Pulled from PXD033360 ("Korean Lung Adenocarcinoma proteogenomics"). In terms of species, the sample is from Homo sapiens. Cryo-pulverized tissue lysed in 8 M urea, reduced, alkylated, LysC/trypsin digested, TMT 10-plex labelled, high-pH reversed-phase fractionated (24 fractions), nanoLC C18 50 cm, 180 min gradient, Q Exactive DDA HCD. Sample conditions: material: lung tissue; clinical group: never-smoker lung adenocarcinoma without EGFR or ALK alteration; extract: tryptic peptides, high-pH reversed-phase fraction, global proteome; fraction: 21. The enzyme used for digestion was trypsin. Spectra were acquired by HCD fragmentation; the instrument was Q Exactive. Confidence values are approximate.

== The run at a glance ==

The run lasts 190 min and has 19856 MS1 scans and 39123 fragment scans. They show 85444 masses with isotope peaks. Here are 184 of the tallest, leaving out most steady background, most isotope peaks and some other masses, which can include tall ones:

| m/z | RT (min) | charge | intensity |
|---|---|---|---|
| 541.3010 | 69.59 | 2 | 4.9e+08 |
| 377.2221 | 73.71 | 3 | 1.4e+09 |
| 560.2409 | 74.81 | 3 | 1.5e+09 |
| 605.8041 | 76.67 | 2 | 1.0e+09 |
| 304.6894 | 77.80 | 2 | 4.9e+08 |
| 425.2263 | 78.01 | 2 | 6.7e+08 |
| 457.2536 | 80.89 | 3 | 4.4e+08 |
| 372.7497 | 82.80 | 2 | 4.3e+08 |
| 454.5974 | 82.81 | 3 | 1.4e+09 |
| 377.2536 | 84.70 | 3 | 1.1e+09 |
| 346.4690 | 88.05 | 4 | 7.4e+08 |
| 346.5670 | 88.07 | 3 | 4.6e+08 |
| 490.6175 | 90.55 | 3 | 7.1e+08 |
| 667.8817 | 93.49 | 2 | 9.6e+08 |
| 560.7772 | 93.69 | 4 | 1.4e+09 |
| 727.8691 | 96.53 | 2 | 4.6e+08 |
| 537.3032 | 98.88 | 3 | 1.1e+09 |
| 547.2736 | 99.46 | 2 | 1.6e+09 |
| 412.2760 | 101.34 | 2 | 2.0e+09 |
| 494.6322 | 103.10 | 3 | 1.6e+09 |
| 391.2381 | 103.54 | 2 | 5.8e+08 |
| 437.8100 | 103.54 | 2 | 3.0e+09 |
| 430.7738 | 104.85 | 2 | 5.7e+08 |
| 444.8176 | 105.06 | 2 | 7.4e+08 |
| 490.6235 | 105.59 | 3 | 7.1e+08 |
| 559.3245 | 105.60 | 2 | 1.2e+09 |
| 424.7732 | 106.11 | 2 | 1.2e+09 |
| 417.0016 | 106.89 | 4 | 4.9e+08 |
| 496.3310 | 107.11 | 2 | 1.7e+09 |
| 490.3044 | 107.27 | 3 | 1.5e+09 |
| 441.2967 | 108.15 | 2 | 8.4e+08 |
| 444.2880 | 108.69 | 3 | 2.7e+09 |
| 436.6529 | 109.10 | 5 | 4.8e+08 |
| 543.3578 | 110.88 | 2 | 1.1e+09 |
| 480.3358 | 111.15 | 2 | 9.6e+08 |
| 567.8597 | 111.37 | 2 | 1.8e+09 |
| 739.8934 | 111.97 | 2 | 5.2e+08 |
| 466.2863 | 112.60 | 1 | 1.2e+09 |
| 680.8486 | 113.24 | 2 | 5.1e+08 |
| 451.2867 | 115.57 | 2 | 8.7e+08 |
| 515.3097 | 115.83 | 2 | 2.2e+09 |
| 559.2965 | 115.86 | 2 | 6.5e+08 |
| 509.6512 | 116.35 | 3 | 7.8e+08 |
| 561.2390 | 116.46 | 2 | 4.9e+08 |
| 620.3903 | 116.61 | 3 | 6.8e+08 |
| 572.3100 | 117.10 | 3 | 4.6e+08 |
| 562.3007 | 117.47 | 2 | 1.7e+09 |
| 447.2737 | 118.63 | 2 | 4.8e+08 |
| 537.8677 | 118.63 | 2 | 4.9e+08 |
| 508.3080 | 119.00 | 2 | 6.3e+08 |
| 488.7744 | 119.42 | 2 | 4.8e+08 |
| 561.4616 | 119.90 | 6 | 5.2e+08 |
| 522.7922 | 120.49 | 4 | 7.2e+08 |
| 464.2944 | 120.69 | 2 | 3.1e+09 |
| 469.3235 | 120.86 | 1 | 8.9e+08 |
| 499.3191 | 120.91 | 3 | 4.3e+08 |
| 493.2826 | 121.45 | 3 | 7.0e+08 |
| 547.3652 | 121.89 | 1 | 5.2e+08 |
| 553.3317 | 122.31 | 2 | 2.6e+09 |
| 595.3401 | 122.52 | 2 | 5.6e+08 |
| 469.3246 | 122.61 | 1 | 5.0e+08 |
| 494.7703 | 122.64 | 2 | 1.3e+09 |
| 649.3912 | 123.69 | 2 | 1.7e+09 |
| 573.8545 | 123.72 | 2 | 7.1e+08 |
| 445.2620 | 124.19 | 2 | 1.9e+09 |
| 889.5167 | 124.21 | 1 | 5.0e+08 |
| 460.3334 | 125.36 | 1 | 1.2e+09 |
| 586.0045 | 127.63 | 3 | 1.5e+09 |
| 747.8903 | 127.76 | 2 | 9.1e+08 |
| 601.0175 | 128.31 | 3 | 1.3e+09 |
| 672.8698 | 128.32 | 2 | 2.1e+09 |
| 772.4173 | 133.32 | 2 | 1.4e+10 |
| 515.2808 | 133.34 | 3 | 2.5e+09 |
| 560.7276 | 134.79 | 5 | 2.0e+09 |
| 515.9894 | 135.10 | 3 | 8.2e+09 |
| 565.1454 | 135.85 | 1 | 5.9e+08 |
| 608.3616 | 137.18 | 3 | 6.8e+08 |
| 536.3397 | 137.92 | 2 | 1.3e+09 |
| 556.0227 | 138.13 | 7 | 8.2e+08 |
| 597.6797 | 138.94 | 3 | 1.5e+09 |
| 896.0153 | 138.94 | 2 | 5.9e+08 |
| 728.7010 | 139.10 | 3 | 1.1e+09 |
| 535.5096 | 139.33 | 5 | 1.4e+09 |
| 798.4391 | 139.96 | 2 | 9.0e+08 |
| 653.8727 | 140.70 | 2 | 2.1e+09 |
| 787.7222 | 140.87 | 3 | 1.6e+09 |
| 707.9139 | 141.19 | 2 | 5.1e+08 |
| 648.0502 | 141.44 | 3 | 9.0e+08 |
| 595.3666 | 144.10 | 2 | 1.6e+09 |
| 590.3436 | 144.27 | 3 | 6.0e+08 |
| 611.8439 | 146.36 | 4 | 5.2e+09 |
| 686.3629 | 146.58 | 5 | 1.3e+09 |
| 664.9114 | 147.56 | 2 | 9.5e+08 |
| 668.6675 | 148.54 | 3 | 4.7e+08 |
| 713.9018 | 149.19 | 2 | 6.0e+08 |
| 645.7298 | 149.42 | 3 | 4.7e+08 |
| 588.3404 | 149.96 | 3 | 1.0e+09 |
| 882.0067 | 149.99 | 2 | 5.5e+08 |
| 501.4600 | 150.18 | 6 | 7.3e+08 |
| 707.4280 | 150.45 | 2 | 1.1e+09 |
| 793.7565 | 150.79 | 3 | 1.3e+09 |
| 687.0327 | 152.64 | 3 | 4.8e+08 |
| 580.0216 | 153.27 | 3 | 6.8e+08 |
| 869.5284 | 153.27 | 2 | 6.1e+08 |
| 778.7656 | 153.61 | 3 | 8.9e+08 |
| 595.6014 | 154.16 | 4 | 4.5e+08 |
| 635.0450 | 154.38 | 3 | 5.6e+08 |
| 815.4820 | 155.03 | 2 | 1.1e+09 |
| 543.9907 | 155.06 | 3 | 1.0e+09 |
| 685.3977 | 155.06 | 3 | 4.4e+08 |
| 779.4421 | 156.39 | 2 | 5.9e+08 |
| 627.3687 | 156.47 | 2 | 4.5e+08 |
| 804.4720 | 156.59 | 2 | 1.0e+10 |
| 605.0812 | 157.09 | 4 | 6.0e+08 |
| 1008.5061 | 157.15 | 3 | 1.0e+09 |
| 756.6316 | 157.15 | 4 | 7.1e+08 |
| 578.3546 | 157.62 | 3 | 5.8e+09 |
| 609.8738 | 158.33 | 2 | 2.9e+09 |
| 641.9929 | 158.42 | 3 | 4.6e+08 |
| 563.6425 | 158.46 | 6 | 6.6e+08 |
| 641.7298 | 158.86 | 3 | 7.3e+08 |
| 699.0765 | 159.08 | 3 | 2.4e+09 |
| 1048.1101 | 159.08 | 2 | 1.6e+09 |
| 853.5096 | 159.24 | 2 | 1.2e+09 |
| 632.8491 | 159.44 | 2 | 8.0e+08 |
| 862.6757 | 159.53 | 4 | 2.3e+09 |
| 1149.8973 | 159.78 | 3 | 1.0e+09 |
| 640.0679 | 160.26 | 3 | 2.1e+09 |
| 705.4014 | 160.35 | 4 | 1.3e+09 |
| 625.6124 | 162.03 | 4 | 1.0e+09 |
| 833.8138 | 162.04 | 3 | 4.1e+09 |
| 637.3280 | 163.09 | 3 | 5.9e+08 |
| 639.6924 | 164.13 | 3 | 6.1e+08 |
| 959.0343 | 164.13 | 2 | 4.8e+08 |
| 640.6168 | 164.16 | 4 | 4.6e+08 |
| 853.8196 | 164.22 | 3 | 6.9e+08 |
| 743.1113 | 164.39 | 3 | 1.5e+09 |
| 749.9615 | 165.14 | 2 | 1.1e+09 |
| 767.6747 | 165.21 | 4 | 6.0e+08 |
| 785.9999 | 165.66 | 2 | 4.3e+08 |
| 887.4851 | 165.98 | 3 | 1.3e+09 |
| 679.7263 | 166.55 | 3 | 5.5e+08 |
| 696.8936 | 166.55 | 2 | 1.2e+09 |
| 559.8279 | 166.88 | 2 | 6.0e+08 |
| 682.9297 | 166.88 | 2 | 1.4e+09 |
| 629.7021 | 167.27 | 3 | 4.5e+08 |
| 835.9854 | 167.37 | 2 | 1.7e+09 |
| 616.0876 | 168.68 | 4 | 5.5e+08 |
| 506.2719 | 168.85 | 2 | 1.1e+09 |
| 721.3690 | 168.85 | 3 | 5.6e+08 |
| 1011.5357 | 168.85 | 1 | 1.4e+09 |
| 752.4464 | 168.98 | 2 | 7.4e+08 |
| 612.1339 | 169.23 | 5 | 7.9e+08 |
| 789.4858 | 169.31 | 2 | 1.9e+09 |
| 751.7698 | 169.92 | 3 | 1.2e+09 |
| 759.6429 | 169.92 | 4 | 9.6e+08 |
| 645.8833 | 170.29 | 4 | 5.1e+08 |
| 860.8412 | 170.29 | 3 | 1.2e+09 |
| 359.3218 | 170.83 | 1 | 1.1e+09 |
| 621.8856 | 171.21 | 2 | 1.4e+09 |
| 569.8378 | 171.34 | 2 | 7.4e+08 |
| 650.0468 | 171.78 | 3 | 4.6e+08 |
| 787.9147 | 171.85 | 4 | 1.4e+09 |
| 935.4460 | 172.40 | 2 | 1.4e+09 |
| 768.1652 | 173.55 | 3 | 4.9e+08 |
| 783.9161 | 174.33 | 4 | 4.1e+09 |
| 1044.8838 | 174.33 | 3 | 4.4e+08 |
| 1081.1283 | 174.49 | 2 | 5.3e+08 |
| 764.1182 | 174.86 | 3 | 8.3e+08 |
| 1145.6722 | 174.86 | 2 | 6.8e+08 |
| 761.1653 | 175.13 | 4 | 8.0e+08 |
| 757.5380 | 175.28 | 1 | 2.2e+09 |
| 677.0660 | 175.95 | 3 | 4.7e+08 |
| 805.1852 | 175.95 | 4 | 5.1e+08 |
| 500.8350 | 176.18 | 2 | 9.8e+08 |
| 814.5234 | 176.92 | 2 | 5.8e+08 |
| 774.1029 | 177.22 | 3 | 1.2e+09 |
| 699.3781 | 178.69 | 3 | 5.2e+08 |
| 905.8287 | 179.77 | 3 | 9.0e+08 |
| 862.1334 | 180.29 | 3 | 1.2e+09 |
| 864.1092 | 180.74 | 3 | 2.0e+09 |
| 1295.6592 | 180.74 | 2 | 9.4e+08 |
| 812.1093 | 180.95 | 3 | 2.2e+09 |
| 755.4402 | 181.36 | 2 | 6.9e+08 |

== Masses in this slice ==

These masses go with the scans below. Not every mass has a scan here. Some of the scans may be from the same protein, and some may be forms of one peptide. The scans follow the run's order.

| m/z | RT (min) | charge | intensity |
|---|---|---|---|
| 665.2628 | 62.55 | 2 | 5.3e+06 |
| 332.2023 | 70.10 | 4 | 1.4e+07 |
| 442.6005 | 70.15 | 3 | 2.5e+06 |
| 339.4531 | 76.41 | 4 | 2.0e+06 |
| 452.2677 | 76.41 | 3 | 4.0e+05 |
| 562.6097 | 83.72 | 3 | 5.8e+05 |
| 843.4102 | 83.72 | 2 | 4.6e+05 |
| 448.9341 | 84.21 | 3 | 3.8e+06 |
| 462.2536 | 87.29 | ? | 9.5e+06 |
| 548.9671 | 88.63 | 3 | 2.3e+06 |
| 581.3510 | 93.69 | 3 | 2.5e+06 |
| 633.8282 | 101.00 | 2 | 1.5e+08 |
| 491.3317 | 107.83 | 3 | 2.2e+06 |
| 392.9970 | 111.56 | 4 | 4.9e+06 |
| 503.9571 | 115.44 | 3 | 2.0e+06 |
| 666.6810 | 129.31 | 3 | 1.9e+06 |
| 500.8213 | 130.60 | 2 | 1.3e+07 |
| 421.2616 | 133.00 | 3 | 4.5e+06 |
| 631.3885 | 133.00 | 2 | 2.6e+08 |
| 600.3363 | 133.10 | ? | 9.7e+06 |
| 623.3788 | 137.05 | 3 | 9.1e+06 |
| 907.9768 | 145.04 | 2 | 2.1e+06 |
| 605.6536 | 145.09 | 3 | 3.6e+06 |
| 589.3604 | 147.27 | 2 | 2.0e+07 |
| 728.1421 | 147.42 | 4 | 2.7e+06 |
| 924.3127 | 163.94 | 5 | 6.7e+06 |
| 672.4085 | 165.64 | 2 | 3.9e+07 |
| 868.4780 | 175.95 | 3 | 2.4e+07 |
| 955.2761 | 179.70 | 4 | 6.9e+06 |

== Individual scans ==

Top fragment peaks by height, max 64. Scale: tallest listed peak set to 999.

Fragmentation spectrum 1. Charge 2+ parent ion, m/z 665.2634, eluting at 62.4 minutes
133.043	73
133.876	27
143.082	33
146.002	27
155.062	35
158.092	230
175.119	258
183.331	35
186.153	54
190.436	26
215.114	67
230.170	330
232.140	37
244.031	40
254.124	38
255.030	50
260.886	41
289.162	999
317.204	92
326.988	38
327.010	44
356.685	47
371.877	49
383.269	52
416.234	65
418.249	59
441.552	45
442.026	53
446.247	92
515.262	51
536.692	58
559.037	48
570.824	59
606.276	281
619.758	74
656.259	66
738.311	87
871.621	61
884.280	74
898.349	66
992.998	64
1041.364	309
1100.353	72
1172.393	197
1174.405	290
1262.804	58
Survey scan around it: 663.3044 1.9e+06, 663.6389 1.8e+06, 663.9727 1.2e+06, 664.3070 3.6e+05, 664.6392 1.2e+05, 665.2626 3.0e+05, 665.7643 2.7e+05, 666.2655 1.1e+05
Fragment assignments: immonium C(cam) at 133.043, y1-NH3 at 158.092, y1 at 175.119, y2-NH3 at 215.114, whole tag at 230.170, y2 at 232.140, y3 at 289.162, b1 at 317.204, a2 at 418.249, b2 at 446.247, b3 at 606.276, precursor-H2O²⁺ at 656.259, y7 at 884.280, b6 at 1041.364
What it could be:
  (tmt)-SEC(cam)C(cam)C(cam)DGGR: 99%

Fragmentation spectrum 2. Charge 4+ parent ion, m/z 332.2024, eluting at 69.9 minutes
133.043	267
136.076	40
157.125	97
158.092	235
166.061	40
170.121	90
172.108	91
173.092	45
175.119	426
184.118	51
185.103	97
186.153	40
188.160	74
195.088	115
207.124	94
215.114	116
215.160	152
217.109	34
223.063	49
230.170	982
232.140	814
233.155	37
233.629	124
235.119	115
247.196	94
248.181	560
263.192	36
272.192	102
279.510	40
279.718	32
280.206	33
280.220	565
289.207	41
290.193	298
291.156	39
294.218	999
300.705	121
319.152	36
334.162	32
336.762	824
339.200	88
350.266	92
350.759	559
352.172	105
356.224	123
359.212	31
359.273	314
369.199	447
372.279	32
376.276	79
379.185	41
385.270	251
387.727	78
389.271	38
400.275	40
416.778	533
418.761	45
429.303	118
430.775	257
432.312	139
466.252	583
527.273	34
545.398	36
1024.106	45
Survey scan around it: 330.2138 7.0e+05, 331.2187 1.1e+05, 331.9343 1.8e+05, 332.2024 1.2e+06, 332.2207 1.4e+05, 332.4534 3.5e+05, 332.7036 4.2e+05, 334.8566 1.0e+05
Fragment assignments: immonium C(cam) at 133.043, y1-NH3 at 158.092, y1 at 175.119, y3²⁺ at 185.103, y2-NH3 at 215.114, whole tag at 230.170, y2 at 232.140, y4²⁺ at 233.629, b1²⁺ at 294.218, b2²⁺ at 350.759, y3-NH3 at 352.172, y3 at 369.199, b3²⁺ at 430.775, y4 at 466.252
What it could be:
  (tmt)-K(tmt)LC(cam)PHGR: 99%

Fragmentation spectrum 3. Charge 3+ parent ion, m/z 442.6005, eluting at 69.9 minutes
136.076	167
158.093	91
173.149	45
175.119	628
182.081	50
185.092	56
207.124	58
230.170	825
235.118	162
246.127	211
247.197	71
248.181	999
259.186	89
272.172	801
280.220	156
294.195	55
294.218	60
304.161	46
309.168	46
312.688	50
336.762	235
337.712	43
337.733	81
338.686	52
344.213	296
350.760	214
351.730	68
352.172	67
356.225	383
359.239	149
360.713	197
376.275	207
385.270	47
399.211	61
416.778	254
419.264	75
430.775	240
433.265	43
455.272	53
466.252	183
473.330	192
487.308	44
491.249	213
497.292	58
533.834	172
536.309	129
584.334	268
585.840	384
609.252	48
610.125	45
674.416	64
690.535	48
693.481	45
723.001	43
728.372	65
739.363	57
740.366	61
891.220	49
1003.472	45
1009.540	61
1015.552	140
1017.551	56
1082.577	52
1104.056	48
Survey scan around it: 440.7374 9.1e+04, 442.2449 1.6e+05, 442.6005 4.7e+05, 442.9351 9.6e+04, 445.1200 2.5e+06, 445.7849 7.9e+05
Same neutral mass as scan 2, at another charge and at about the same time. Recurring here: that scan's b1²⁺, b2²⁺, b3²⁺, y1 and y4.
Fragment assignments: y1-NH3 at 158.093, y1 at 175.119, whole tag at 230.170, b1²⁺ at 294.218, b2²⁺ at 350.760, y3-NH3 at 352.172, b3²⁺ at 430.775, y4 at 466.252, y5-NH3 at 609.252, y6 at 739.363
What it could be:
  (tmt)-K(tmt)LC(cam)PHGR: 80%
  none of these: 20%

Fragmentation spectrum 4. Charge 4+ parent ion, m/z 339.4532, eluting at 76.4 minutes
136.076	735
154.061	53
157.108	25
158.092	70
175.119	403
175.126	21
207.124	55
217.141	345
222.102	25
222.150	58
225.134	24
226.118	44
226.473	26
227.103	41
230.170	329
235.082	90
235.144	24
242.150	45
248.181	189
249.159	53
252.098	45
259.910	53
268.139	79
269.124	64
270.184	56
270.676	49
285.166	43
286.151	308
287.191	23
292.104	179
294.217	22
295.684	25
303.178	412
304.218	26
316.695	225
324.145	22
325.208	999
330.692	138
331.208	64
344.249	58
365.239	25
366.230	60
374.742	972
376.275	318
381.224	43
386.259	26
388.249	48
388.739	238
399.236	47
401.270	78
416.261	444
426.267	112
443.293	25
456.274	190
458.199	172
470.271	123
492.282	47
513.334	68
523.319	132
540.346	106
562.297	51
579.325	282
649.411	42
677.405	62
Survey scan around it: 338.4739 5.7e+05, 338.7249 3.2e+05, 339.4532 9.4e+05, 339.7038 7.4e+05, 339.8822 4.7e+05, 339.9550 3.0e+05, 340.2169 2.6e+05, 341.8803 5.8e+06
Fragment assignments: immonium Y at 136.076, y1-H2O at 157.108, y1-NH3 at 158.092, y1 at 175.119, b2²⁺ at 222.150, b4³⁺ at 226.473, whole tag at 230.170, internal-LQ at 242.150, b3²⁺ at 270.676, y2-H2O at 285.166, y2-NH3 at 286.151, b1 at 287.191, y2 at 303.178, b4-NH3²⁺ at 330.692, b5²⁺ at 388.739, y3-NH3 at 399.236, y3 at 416.261, b2-NH3 at 426.267, b2 at 443.293, b6²⁺ at 470.271, b3-NH3 at 523.319, b3 at 540.346, y4-NH3 at 562.297, y4 at 579.325, a4 at 649.411, b4 at 677.405
What it could be:
  (tmt)-GRPHVYLQR: 99%

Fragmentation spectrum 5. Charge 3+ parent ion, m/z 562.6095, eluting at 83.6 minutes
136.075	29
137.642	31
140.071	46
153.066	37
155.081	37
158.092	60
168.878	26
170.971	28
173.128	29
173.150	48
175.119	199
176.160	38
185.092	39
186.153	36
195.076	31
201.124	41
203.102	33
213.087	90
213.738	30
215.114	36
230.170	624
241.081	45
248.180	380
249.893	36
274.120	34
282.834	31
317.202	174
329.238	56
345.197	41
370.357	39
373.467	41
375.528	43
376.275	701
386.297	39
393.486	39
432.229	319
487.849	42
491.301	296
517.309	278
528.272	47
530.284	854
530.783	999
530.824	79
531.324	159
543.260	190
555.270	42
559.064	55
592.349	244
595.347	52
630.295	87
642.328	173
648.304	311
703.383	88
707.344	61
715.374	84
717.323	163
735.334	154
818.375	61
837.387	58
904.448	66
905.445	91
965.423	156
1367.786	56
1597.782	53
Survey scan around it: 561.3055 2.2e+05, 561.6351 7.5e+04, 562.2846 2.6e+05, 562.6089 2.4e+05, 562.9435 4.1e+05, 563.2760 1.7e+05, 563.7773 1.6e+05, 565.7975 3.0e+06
Fragment assignments: whole tag at 230.170, b1 at 317.202, y1 at 376.275, b2 at 432.229, y2 at 491.301, b3-H2O at 543.260, y3 at 592.349, b4-H2O at 630.295, b4 at 648.304, y4-H2O at 703.383, a5 at 707.344, b5-H2O at 717.323, b5 at 735.334, b6-H2O at 818.375, b7 at 965.423
What it could be:
  (tmt)-SDESSTEETDK(tmt): 99%

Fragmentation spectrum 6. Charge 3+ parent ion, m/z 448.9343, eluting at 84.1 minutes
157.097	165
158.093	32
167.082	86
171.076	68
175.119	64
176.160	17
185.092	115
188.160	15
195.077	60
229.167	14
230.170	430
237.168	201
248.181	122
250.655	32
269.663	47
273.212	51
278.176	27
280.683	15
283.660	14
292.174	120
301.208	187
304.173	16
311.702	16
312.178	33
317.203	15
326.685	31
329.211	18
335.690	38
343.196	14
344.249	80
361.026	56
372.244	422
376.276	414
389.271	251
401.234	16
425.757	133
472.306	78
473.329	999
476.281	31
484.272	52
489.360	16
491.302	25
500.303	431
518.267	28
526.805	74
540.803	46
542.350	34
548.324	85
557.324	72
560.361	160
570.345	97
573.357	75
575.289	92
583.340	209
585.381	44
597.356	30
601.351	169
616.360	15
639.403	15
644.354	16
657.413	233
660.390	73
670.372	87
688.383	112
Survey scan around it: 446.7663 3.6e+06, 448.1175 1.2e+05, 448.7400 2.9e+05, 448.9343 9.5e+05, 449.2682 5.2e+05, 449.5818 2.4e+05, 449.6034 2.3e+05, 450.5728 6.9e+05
Fragment assignments: internal-SP-CO at 157.097, internal-SP-H2O at 167.082, internal-SP at 185.092, whole tag at 230.170, y2²⁺ at 237.168, a1 at 273.212, y3²⁺ at 280.683, b1 at 301.208, y4²⁺ at 329.211, a2 at 344.249, b2 at 372.244, y1 at 376.276, a3 at 472.306, y2 at 473.329, b3 at 500.303, y3-H2O at 542.350, y3 at 560.361, a4 at 573.357, b4-H2O at 583.340, b4 at 601.351, y4-H2O at 639.403, y4 at 657.413, a5 at 660.390, b5-H2O at 670.372, b5 at 688.383
What it could be:
  (tmt)-AAQTSPSPK(tmt): 99%

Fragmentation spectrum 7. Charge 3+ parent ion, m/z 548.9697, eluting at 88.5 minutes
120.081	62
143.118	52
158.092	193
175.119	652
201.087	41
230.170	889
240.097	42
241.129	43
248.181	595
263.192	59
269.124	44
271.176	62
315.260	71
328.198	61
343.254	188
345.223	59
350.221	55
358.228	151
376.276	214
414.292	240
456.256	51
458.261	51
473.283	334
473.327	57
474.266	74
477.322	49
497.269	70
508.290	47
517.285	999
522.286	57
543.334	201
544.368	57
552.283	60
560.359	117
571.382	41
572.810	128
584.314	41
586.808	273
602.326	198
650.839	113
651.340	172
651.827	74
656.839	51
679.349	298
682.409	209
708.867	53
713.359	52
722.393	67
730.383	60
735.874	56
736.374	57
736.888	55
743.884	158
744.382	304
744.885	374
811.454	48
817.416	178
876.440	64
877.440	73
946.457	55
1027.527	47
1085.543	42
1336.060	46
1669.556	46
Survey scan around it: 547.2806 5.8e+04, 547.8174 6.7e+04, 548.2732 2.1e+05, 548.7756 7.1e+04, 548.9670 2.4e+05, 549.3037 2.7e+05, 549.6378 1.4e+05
Fragment assignments: y1-NH3 at 158.092, y1 at 175.119, internal-AE at 201.087, whole tag at 230.170, y2-NH3 at 271.176, a1 at 315.260, y3-NH3 at 328.198, b1 at 343.254, y3 at 345.223, b4²⁺ at 350.221, b2 at 414.292, y4-NH3 at 456.256, b6²⁺ at 458.261, y4 at 473.283, b7²⁺ at 522.286, b3 at 543.334, y5-H2O at 584.314, b8²⁺ at 586.808, y5 at 602.326, b9²⁺ at 650.839, b9²⁺ isotope at 651.340, y11²⁺ at 651.827, b10²⁺ at 679.349, b4-NH3 at 682.409, y6-NH3 at 713.359, y6 at 730.383, b5-NH3 at 811.454, y7 at 817.416, y8 at 946.457, y9-NH3 at 1085.543
What it could be:
  (tmt)-LAERESQEQGLR: 90%

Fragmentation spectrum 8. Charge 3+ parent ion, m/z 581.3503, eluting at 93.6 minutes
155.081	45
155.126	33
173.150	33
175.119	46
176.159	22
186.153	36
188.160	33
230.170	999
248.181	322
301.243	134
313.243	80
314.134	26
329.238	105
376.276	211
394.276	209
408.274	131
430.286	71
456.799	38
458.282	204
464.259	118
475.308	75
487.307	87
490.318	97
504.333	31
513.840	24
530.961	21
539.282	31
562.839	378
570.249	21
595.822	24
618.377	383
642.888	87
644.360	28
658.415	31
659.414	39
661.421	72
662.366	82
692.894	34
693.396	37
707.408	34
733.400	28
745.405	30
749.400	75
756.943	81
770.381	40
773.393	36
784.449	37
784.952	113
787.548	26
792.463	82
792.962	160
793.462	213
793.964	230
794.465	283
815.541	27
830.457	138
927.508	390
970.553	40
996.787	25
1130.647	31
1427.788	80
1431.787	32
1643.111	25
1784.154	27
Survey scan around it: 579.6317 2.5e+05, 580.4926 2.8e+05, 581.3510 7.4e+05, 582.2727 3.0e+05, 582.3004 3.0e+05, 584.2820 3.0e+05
Fragment assignments: whole tag at 230.170, a1 at 301.243, b1 at 329.238, y1 at 376.276, b3²⁺ at 408.274, a2 at 430.286, b4²⁺ at 456.799, b2 at 458.282, y6²⁺ at 464.259, y2-NH3 at 487.307, y2 at 504.333, b6²⁺ at 562.839, y3 at 618.377, y7²⁺ at 642.888, y8²⁺ at 707.408, y4 at 733.400, a3 at 787.548, b3 at 815.541, y5 at 830.457, y6 at 927.508
What it could be:
  (tmt)-VEK(tmt)PPDNQK(tmt): 99%

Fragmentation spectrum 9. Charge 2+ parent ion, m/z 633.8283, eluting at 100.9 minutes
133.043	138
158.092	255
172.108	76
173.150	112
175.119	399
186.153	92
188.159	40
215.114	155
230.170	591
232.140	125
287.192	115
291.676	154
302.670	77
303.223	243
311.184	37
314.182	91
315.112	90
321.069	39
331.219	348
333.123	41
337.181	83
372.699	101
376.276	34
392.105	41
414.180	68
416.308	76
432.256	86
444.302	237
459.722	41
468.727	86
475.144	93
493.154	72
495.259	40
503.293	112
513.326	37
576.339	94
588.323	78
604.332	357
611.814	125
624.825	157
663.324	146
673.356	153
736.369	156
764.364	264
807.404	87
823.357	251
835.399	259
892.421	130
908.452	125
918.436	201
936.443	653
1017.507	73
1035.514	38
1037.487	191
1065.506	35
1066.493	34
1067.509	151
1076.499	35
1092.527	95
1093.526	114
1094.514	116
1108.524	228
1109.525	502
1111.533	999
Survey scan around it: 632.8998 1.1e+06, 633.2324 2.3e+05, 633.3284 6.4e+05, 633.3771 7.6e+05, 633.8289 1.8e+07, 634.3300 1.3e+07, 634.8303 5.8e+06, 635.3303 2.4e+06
Fragment assignments: immonium C(cam) at 133.043, y1-NH3 at 158.092, y1 at 175.119, y2-NH3 at 215.114, whole tag at 230.170, y2 at 232.140, a1 at 303.223, y3-NH3 at 314.182, internal-C(cam)AT-H2O at 315.112, internal-C(cam)C(cam) at 321.069, b1 at 331.219, internal-C(cam)AT at 333.123, internal-C(cam)C(cam)A at 392.105, a2 at 416.308, y4 at 432.256, b2 at 444.302, y8-H2O²⁺ at 459.722, y8²⁺ at 468.727, internal-C(cam)C(cam)AT at 493.154, y5 at 503.293, a3 at 576.339, b3 at 604.332, precursor-H2O²⁺ at 624.825, y6 at 663.324, a4 at 736.369, b4 at 764.364, a5 at 807.404, y7 at 823.357, b5 at 835.399, a6 at 908.452, b6-H2O at 918.436, b6 at 936.443, b7-H2O at 1017.507, b7 at 1035.514, b8 at 1092.527, b8 isotope at 1093.526
What it could be:
  (tmt)-TLC(cam)C(cam)ATVGR: 99%

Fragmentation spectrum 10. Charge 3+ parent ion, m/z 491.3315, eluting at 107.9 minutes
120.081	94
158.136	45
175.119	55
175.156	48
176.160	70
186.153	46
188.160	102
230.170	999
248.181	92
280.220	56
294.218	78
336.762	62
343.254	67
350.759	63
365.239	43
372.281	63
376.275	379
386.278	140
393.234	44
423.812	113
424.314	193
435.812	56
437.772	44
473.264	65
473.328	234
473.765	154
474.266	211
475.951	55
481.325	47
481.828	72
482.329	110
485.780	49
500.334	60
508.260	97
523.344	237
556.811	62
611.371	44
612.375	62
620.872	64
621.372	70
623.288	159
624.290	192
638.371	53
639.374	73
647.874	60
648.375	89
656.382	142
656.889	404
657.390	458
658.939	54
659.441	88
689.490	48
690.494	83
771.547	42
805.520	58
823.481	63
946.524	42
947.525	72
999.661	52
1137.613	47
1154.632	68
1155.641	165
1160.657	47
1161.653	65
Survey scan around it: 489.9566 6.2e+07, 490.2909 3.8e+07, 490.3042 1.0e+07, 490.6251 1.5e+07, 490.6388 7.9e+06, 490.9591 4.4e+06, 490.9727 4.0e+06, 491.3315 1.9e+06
Fragment assignments: whole tag at 230.170, b1²⁺ at 294.218, b2²⁺ at 350.759, y1 at 376.275, b3²⁺ at 386.278, b4²⁺ at 435.812, y2 at 473.328, b5²⁺ at 500.334, b3 at 771.547, b5 at 999.661
What it could be:
  (tmt)-K(tmt)LAVEPK(tmt): 95%
  (tmt)-LK(tmt)AIDPK(tmt): 5%
Another sequence also explains some of the peaks.

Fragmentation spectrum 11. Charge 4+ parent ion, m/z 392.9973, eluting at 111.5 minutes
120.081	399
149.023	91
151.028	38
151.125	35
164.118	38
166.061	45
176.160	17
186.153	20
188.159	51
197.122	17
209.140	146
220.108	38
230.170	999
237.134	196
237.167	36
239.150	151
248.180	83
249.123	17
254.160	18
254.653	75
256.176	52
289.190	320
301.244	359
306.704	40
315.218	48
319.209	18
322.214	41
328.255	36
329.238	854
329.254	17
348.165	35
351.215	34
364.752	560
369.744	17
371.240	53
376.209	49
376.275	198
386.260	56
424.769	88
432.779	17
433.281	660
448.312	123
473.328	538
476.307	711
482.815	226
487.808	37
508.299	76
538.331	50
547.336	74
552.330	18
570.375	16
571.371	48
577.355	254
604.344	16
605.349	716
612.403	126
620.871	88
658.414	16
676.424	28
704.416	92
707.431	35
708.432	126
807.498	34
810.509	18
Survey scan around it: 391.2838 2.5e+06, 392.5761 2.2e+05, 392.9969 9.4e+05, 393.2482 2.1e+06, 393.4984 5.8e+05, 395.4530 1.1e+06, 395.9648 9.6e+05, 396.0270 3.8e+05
Fragment assignments: immonium F at 120.081, internal-VH-CO at 209.140, whole tag at 230.170, internal-VH at 237.134, y2²⁺ at 237.167, internal-RP at 254.160, internal-VR at 256.176, y5³⁺ at 289.190, a1 at 301.244, y3-NH3²⁺ at 306.704, y3²⁺ at 315.218, y6³⁺ at 322.214, b1 at 329.238, y4²⁺ at 364.752, y1 at 376.275, y5-NH3²⁺ at 424.769, y5²⁺ at 433.281, a2 at 448.312, y2 at 473.328, b2 at 476.307, y6²⁺ at 482.815, y7-H2O²⁺ at 538.331, y7²⁺ at 547.336, a3 at 577.355, b3 at 605.349, y3-NH3 at 612.403, y8²⁺ at 620.871, a4 at 676.424, b4 at 704.416
What it could be:
  (tmt)-VFEVHVRPK(tmt): 99%

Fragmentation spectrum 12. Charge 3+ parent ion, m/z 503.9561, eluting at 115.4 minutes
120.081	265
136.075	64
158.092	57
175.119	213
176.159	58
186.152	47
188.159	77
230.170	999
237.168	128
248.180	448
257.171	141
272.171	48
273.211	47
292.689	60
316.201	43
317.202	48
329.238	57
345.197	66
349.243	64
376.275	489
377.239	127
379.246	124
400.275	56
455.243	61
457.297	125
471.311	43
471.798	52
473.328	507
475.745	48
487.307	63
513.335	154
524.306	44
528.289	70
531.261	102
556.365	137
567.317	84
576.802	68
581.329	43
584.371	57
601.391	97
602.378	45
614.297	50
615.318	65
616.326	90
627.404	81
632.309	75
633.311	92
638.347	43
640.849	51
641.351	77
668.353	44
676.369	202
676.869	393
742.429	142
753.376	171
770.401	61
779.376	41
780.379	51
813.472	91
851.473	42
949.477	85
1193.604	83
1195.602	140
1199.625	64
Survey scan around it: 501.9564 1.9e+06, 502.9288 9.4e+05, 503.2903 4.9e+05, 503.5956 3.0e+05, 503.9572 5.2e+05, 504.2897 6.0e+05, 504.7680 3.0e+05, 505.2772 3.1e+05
Fragment assignments: immonium F at 120.081, whole tag at 230.170, y2²⁺ at 237.168, a1 at 349.243, y1 at 376.275, b1 at 377.239, y5²⁺ at 379.246, b6²⁺ at 455.243, y2 at 473.328, b2 at 524.306, y9²⁺ at 567.317, b3 at 581.329, y4 at 601.391, b4 at 638.347, b5 at 753.376, b7-NH3 at 949.477
What it could be:
  (tmt)-FFGGDRGAPK(tmt): 99%

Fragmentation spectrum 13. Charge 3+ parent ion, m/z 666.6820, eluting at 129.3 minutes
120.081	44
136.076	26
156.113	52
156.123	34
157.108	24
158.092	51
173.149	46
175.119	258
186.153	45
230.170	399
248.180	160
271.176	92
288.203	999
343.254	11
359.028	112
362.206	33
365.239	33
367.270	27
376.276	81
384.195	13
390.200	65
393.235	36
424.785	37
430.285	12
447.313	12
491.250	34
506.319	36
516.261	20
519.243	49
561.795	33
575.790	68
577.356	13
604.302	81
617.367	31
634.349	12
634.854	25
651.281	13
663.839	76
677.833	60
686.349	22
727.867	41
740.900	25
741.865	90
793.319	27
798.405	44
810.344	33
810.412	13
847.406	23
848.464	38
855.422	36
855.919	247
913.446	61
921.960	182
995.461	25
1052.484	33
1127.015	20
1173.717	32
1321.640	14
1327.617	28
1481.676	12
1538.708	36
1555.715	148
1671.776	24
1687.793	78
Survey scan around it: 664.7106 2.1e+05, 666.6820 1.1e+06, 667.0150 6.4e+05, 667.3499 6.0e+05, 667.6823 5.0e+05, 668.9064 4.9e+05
Fragment assignments: immonium F at 120.081, y1-H2O at 157.108, y1-NH3 at 158.092, y1 at 175.119, whole tag at 230.170, y2-NH3 at 271.176, y2 at 288.203, a1 at 362.206, b1 at 390.200, a2 at 491.250, b2 at 519.243, b5²⁺ at 575.790, b6²⁺ at 604.302, a3 at 651.281, b7²⁺ at 677.833, b8²⁺ at 741.865, b4 at 793.319, b9²⁺ at 798.405, b10-NH3²⁺ at 847.406, y7 at 848.464, b10²⁺ at 855.919
What it could be:
  (tmt)-C(cam)EC(cam)NK(tmt)GFQLDLR: 99%

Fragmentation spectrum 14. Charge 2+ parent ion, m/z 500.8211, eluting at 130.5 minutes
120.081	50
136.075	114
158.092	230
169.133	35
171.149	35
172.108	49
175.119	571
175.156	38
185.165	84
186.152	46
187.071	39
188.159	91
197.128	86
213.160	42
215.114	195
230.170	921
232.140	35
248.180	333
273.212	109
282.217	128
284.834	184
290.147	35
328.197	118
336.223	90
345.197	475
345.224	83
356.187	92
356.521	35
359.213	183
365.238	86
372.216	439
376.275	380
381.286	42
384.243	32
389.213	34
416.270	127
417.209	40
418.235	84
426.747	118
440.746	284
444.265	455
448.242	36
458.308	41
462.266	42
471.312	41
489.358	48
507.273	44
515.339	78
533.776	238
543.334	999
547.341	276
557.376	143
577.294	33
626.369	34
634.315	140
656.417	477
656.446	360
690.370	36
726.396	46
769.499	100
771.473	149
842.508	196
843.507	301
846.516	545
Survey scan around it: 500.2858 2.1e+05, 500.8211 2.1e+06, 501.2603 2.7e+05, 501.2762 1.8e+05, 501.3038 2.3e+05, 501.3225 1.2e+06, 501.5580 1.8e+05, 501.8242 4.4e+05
Fragment assignments: y1-NH3 at 158.092, y1 at 175.119, internal-VI-CO at 185.165, internal-VI at 213.160, y2-NH3 at 215.114, whole tag at 230.170, y2 at 232.140, y3-NH3 at 328.197, b1 at 345.197, y3 at 345.224, a2 at 416.270, b2 at 444.265, y4 at 458.308, a3 at 515.339, b3 at 543.334, y5 at 557.376, b4 at 656.417, y6 at 656.446, b5 at 769.499
What it could be:
  (tmt)-DVVILGR: 99%

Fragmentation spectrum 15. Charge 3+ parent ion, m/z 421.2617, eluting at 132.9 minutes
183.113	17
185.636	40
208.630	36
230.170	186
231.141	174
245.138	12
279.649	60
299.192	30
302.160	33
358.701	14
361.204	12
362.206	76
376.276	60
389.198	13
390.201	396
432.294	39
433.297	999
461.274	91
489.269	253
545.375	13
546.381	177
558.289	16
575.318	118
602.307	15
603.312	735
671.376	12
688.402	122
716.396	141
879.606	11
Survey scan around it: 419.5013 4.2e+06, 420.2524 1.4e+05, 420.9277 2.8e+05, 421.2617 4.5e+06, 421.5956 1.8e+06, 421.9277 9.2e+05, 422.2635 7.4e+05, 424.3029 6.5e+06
Fragment assignments: whole tag at 230.170, a1 at 362.206, y1 at 376.276, b1 at 390.201, y2 at 433.297, a2 at 461.274, b2 at 489.269, y3 at 546.381, a3 at 575.318, b3 at 603.312, a4 at 688.402, b4 at 716.396
What it could be:
  (tmt)-C(cam)VNLIGK(tmt): 99%

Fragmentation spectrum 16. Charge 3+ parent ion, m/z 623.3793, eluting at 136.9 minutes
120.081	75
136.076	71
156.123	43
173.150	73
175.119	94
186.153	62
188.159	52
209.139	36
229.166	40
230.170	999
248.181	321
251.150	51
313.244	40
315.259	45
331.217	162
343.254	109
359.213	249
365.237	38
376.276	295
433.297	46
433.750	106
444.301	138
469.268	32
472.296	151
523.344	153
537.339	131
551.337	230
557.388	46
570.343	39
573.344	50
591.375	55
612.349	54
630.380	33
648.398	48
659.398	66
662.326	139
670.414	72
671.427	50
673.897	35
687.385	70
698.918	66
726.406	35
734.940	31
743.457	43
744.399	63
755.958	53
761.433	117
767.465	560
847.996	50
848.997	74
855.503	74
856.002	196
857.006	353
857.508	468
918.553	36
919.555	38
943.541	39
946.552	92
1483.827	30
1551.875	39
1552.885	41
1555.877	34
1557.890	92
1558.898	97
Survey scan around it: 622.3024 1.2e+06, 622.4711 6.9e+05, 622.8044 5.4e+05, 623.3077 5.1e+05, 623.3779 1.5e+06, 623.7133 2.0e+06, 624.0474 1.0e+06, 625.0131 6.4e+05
Fragment assignments: immonium F at 120.081, whole tag at 230.170, a1 at 331.217, b1 at 359.213, y1 at 376.276, a2 at 444.301, b2 at 472.296, y2 at 523.344, b6²⁺ at 551.337, b3 at 573.344, y6²⁺ at 591.375, internal-TNGK(tmt) at 630.380, y7²⁺ at 648.398, y3 at 670.414, b4 at 687.385, y8²⁺ at 698.918, y4 at 767.465
What it could be:
  (tmt)-EITNGK(tmt)PFFK(tmt): 99%

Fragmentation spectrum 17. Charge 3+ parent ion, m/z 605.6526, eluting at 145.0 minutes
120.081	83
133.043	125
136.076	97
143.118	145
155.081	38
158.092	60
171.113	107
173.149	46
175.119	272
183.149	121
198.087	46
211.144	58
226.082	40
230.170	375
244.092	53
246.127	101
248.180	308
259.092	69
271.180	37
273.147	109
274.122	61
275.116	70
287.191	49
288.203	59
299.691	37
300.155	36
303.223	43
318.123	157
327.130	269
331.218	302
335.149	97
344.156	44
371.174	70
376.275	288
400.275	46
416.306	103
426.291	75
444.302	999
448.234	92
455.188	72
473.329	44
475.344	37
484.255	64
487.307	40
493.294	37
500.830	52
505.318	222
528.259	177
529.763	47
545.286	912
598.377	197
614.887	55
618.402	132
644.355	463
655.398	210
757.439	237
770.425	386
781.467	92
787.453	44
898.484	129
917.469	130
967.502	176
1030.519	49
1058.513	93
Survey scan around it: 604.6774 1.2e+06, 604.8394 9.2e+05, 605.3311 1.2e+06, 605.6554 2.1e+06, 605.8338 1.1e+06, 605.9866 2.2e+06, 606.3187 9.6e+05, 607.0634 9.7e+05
Fragment assignments: immonium C(cam) at 133.043, internal-PG at 155.081, y1-NH3 at 158.092, y1 at 175.119, internal-LP-CO at 183.149, internal-LP at 211.144, whole tag at 230.170, internal-N(deam)Q at 244.092, internal-C(cam)I-CO at 246.127, y4²⁺ at 273.147, internal-C(cam)I at 274.122, a1 at 303.223, y2-NH3 at 318.123, internal-PGGN(deam) at 327.130, b1 at 331.218, y2 at 335.149, internal-PIC(cam) at 371.174, a2 at 416.306, b2-H2O at 426.291, b2 at 444.302, y3 at 448.234, internal-PGGN(deam)Q at 455.188, y4-NH3 at 528.259, y4 at 545.286, b4 at 598.377, y5 at 644.355, b5 at 655.398, y6 at 757.439, b6 at 770.425, b7 at 898.484, y7 at 917.469, a8 at 1030.519, b8 at 1058.513
What it could be:
  (tmt)-TLPGGN(deam)QC(cam)IVPIC(cam)R: 98%

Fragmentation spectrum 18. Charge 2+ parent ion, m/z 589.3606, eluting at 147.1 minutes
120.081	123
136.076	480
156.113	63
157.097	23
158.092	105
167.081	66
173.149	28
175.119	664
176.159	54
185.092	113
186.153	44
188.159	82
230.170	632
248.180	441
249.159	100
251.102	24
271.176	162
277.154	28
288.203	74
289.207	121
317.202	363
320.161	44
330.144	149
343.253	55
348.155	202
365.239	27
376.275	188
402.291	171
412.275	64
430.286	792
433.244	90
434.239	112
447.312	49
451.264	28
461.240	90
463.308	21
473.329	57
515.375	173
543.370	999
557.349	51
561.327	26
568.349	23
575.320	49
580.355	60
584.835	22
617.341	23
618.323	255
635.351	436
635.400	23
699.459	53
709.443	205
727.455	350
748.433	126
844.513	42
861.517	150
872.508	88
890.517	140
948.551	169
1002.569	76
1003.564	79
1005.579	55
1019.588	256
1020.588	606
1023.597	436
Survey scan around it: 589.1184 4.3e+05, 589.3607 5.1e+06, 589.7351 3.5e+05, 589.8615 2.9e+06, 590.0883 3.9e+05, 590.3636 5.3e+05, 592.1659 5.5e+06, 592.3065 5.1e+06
Fragment assignments: immonium Y at 136.076, internal-PS-CO at 157.097, y1-NH3 at 158.092, internal-PS-H2O at 167.081, y1 at 175.119, internal-PS at 185.092, whole tag at 230.170, internal-YI-CO at 249.159, internal-SY at 251.102, y2-NH3 at 271.176, internal-YI at 277.154, y2 at 288.203, a1 at 289.207, b1 at 317.202, internal-PSY-H2O at 330.144, internal-PSY at 348.155, a2 at 402.291, b2-H2O at 412.275, b2 at 430.286, y3-NH3 at 434.239, y3 at 451.264, internal-IPSY at 461.240, a3 at 515.375, b3 at 543.370, precursor-H2O²⁺ at 580.355, y5-H2O at 617.341, y5-NH3 at 618.323, y5 at 635.351, a5 at 699.459, b5-H2O at 709.443, b5 at 727.455, y6 at 748.433, y7 at 861.517, b6-H2O at 872.508, b6 at 890.517
What it could be:
  (tmt)-SLIPSYIR: 99%

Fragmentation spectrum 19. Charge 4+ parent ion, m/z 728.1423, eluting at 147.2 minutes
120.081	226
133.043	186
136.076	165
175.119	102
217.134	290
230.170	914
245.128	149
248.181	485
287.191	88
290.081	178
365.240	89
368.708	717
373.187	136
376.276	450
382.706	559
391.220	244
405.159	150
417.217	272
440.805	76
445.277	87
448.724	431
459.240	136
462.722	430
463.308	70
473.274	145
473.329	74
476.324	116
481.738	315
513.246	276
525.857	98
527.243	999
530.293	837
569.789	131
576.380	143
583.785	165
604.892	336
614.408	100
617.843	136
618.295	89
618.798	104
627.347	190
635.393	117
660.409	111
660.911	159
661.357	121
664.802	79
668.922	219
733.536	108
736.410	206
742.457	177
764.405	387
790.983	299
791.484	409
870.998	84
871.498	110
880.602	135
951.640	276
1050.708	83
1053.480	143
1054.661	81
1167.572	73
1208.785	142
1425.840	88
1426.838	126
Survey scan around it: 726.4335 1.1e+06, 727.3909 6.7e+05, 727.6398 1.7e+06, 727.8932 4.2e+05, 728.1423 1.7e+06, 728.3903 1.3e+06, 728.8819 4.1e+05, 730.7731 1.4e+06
Fragment assignments: immonium F at 120.081, immonium C(cam) at 133.043, internal-PF-CO at 217.134, whole tag at 230.170, internal-PF at 245.128, b1 at 287.191, internal-C(cam)E at 290.081, internal-PFQ at 373.187, y1 at 376.276, b5²⁺ at 382.706, internal-C(cam)PF at 405.159, y3²⁺ at 440.805, a2 at 445.277, b6²⁺ at 462.722, b2 at 473.274, y4²⁺ at 476.324, y5²⁺ at 525.857, b7²⁺ at 527.243, b3 at 530.293, y6²⁺ at 576.380, b8²⁺ at 583.785, y7²⁺ at 604.892, b4 at 627.347, y8-NH3²⁺ at 660.409, y8-NH3²⁺ isotope at 660.911, y8²⁺ at 668.922, y2 at 733.536, a5 at 736.410, y9²⁺ at 742.457, b5 at 764.405, y10²⁺ at 790.983, y10²⁺ isotope at 791.484, y11²⁺ at 870.998, y11²⁺ isotope at 871.498, y3 at 880.602, y4 at 951.640, y5 at 1050.708, b7 at 1053.480, y7 at 1208.785
What it could be:
  (tmt)-GWGPHC(cam)EIC(cam)PFQGTVAFK(tmt)K(tmt) selected as M+3: 99%

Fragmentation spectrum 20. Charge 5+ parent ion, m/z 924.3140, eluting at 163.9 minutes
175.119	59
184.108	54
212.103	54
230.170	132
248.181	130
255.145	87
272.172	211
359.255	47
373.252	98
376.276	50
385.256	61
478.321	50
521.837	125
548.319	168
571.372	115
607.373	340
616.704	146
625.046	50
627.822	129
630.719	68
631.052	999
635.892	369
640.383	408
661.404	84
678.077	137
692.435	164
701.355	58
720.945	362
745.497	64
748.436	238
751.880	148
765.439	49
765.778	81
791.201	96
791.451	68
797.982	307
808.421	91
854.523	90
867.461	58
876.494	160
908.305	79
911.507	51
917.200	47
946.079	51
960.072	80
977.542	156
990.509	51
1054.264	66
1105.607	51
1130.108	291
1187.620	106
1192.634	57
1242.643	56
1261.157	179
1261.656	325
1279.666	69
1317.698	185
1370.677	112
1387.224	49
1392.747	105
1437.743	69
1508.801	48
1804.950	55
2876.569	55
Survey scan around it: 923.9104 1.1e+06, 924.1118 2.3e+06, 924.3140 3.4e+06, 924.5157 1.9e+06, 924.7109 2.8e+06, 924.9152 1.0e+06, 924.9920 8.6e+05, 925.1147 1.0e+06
Fragment assignments: y1 at 175.119, internal-GPG at 212.103, whole tag at 230.170, y2-NH3 at 255.145, y2 at 272.172, b3²⁺ at 373.252, y3 at 385.256, b5²⁺ at 478.321, b6²⁺ at 521.837, y4 at 548.319, b7²⁺ at 571.372, b8²⁺ at 635.892, y5 at 661.404, b9²⁺ at 692.435, b10²⁺ at 720.945, b3 at 745.497, y6 at 748.436, b12²⁺ at 797.982, b13²⁺ at 854.523, y7 at 876.494, y8 at 977.542, y9 at 1105.607, y20²⁺ at 1130.108, y21²⁺ at 1187.620, y10 at 1192.634, y22²⁺ at 1261.157, y11-H2O at 1261.656, y11 at 1279.666, y23²⁺ at 1317.698, y12 at 1392.747, y16 at 1804.950
What it could be:
  (tmt)-TGK(tmt)PLSVELGPGIM(ox)GAIFDGIQRPLSDISSQTQSIYIPR selected as M+1: 95%

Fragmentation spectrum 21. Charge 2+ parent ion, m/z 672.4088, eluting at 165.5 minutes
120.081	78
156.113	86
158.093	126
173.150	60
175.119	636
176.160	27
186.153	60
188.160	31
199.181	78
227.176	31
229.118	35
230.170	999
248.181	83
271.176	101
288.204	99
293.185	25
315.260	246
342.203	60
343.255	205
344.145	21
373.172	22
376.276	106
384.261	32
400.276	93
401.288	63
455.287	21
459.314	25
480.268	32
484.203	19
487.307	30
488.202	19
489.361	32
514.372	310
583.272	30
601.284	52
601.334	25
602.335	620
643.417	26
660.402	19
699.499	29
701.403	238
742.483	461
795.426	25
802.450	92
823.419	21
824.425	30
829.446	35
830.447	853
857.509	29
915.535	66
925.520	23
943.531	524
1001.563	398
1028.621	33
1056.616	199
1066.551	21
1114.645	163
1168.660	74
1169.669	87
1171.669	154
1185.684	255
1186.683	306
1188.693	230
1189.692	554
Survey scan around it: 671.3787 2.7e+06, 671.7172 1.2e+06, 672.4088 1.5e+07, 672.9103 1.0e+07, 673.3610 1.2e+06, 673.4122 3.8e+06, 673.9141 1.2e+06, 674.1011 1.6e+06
Fragment assignments: y1-NH3 at 158.093, y1 at 175.119, internal-LL-CO at 199.181, internal-LL at 227.176, internal-VE at 229.118, whole tag at 230.170, y2-NH3 at 271.176, y2 at 288.204, a1 at 315.260, internal-VEL at 342.203, b1 at 343.255, internal-DVE at 344.145, y3-NH3 at 384.261, b2 at 400.276, y3 at 401.288, internal-VELL at 455.287, a3 at 459.314, b3 at 487.307, y4 at 514.372, b4 at 602.335, y5 at 643.417, b5 at 701.403, y6 at 742.483, a6 at 802.450, b6 at 830.447, y7 at 857.509, a7 at 915.535, b7-H2O at 925.520, b7 at 943.531, y9 at 1001.563, a8 at 1028.621, b8 at 1056.616
What it could be:
  (tmt)-IGSDVELLLR: 99%

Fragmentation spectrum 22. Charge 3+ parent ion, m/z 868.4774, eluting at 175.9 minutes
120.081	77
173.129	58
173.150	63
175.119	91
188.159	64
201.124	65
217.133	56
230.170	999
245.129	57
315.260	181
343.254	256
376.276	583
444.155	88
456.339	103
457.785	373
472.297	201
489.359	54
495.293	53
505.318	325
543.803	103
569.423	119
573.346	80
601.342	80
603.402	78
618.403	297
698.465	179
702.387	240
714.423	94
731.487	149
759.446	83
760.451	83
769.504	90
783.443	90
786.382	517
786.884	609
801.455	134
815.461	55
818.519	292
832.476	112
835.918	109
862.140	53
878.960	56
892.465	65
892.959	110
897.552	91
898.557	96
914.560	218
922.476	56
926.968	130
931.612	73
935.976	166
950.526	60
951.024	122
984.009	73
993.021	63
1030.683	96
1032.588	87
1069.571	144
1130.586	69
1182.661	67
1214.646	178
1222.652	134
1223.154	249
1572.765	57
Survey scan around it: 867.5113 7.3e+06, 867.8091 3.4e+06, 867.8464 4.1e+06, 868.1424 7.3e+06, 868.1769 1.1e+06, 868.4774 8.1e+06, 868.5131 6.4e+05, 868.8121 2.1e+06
Fragment assignments: immonium F at 120.081, whole tag at 230.170, a1 at 315.260, b1 at 343.254, y1 at 376.276, b2 at 472.297, y2 at 489.359, b3 at 601.342, y3 at 603.402, b4 at 714.423, b5-H2O at 783.443, b5 at 801.455, y5 at 832.476, y7 at 1032.588, b9 at 1214.646
What it could be:
  (tmt)-LEELSLEGNPFLTVNDNLK(tmt): 90%

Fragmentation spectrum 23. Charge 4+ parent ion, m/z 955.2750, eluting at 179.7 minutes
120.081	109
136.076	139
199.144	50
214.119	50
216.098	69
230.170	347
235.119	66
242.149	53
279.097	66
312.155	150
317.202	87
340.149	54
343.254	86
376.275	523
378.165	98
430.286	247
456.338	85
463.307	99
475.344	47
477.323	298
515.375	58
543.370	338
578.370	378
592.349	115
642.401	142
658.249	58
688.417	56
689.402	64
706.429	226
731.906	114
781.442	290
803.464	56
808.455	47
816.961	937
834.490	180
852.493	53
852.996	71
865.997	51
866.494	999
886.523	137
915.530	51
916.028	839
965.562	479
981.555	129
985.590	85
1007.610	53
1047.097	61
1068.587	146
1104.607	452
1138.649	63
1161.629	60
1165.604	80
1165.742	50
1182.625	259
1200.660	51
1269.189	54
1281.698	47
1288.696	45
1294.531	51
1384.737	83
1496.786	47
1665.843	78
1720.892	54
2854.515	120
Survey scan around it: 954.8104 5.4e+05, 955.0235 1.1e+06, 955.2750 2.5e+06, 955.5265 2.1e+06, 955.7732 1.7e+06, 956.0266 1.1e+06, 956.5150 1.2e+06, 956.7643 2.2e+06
Fragment assignments: immonium F at 120.081, immonium Y at 136.076, internal-VV at 199.144, internal-NV at 214.119, internal-TN at 216.098, whole tag at 230.170, internal-YD at 279.097, b1 at 317.202, y1 at 376.275, internal-VYD at 378.165, b2 at 430.286, y2 at 477.323, a3 at 515.375, b3 at 543.370, y3 at 578.370, y4-H2O at 688.417, y4-NH3 at 689.402, y4 at 706.429, b11²⁺ at 731.906, b12²⁺ at 781.442, b13-NH3²⁺ at 808.455, b13²⁺ at 816.961, y5 at 834.490, b14²⁺ at 866.494, b15²⁺ at 916.028, b16²⁺ at 965.562, y6 at 981.555, b7-H2O at 985.590, b17²⁺ at 1047.097, y7 at 1068.587, b18²⁺ at 1104.607, y8-NH3 at 1165.604, y8 at 1182.625, y9 at 1281.698, y11 at 1496.786
What it could be:
  (tmt)-SLIPSYIRDSTVAVVVYDITNVNSFQQTTK(tmt) selected as M+1: 90%
  (tmt)-SLIPSYIRDSTVAVVVYDITN(deam)VNSFQQTTK(tmt): 10%
The extra dalton could be deamidation or an isotope peak.

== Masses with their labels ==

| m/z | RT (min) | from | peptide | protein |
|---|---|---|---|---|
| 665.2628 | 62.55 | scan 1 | (tmt)-SEC(cam)C(cam)C(cam)DGGR | FBN1 (or a close relative) |
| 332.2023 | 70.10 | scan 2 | (tmt)-K(tmt)LC(cam)PHGR | FBN1 |
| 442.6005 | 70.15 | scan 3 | (tmt)-K(tmt)LC(cam)PHGR (uncertain) | FBN1, if the peptide is right |
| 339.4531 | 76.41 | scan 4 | (tmt)-GRPHVYLQR | KIAA2013 |
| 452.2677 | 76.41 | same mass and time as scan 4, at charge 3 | (tmt)-GRPHVYLQR | KIAA2013 |
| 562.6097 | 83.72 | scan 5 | (tmt)-SDESSTEETDK(tmt) | THOC2 |
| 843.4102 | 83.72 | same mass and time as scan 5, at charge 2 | (tmt)-SDESSTEETDK(tmt) | THOC2 |
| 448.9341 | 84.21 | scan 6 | (tmt)-AAQTSPSPK(tmt) | ATP5F1B |
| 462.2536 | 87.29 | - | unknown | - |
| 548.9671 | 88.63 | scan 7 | (tmt)-LAERESQEQGLR | HIP1R |
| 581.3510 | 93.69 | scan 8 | (tmt)-VEK(tmt)PPDNQK(tmt) | THOC2 |
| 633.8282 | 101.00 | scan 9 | (tmt)-TLC(cam)C(cam)ATVGR | FBN1 |
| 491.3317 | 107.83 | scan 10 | (tmt)-K(tmt)LAVEPK(tmt) | ICAM2 |
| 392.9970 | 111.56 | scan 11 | (tmt)-VFEVHVRPK(tmt) | ICAM2 |
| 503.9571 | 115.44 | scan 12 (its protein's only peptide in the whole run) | (tmt)-FFGGDRGAPK(tmt) | MBP (rests on one peptide) |
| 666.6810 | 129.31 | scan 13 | (tmt)-C(cam)EC(cam)NK(tmt)GFQLDLR | FBN1 |
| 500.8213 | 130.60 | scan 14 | (tmt)-DVVILGR | OGA |
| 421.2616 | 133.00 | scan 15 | (tmt)-C(cam)VNLIGK(tmt) | FBN1 |
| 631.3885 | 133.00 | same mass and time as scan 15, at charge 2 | (tmt)-C(cam)VNLIGK(tmt) | FBN1 |
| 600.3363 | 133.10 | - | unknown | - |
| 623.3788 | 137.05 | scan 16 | (tmt)-EITNGK(tmt)PFFK(tmt) | FBN1 |
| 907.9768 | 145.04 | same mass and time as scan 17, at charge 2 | (tmt)-TLPGGN(deam)QC(cam)IVPIC(cam)R | FBN1 (or a close relative) |
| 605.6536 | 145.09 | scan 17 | (tmt)-TLPGGN(deam)QC(cam)IVPIC(cam)R | FBN1 (or a close relative) |
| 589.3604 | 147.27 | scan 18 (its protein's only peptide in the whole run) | (tmt)-SLIPSYIR | RAB6A (or a close relative) (rests on one peptide) |
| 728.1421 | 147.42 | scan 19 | (tmt)-GWGPHC(cam)EIC(cam)PFQGTVAFK(tmt)K(tmt) selected as M+3 | FBN1 |
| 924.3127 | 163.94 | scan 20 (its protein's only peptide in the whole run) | (tmt)-TGK(tmt)PLSVELGPGIM(ox)GAIFDGIQRPLSDISSQTQSIYIPR selected as M+1 | ATP6V1A (rests on one peptide) |
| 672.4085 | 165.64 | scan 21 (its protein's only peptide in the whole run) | (tmt)-IGSDVELLLR | LYRM7 (rests on one peptide) |
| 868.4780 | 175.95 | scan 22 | (tmt)-LEELSLEGNPFLTVNDNLK(tmt) | LRWD1 |
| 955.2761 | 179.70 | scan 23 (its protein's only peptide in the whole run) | (tmt)-SLIPSYIRDSTVAVVVYDITNVNSFQQTTK(tmt) selected as M+1 | RAB6A (rests on one peptide) |

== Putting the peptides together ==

- Scans 1, 2, 9, 13, 15, 16, 17 and 19: 8 peptides of Fibrillin-1 (FBN1, P35555). These scans cover residues 73-86, 207-215, 474-485, 1018-1027, 1171-1177 and 2361-2394 of its 2871 residues. 2 of the peptides could also come from a close relative. Scan 3 may belong here too.
- Scans 5 and 8: 2 peptides of THO complex subunit 2 (THOC2, Q8NI27). These scans cover residues 337-345 and 1219-1229 of its 1593 residues.
- Scans 10 and 11: 2 peptides of Intercellular adhesion molecule 2 (ICAM2, P13598). These scans cover residues 26-41 of its 275 residues.
- Scans 18 and 23: 2 peptides of Ras-related protein Rab-6A (RAB6A, P20340). These scans cover residues 77-106 of its 208 residues. 1 of the peptides could also come from a close relative.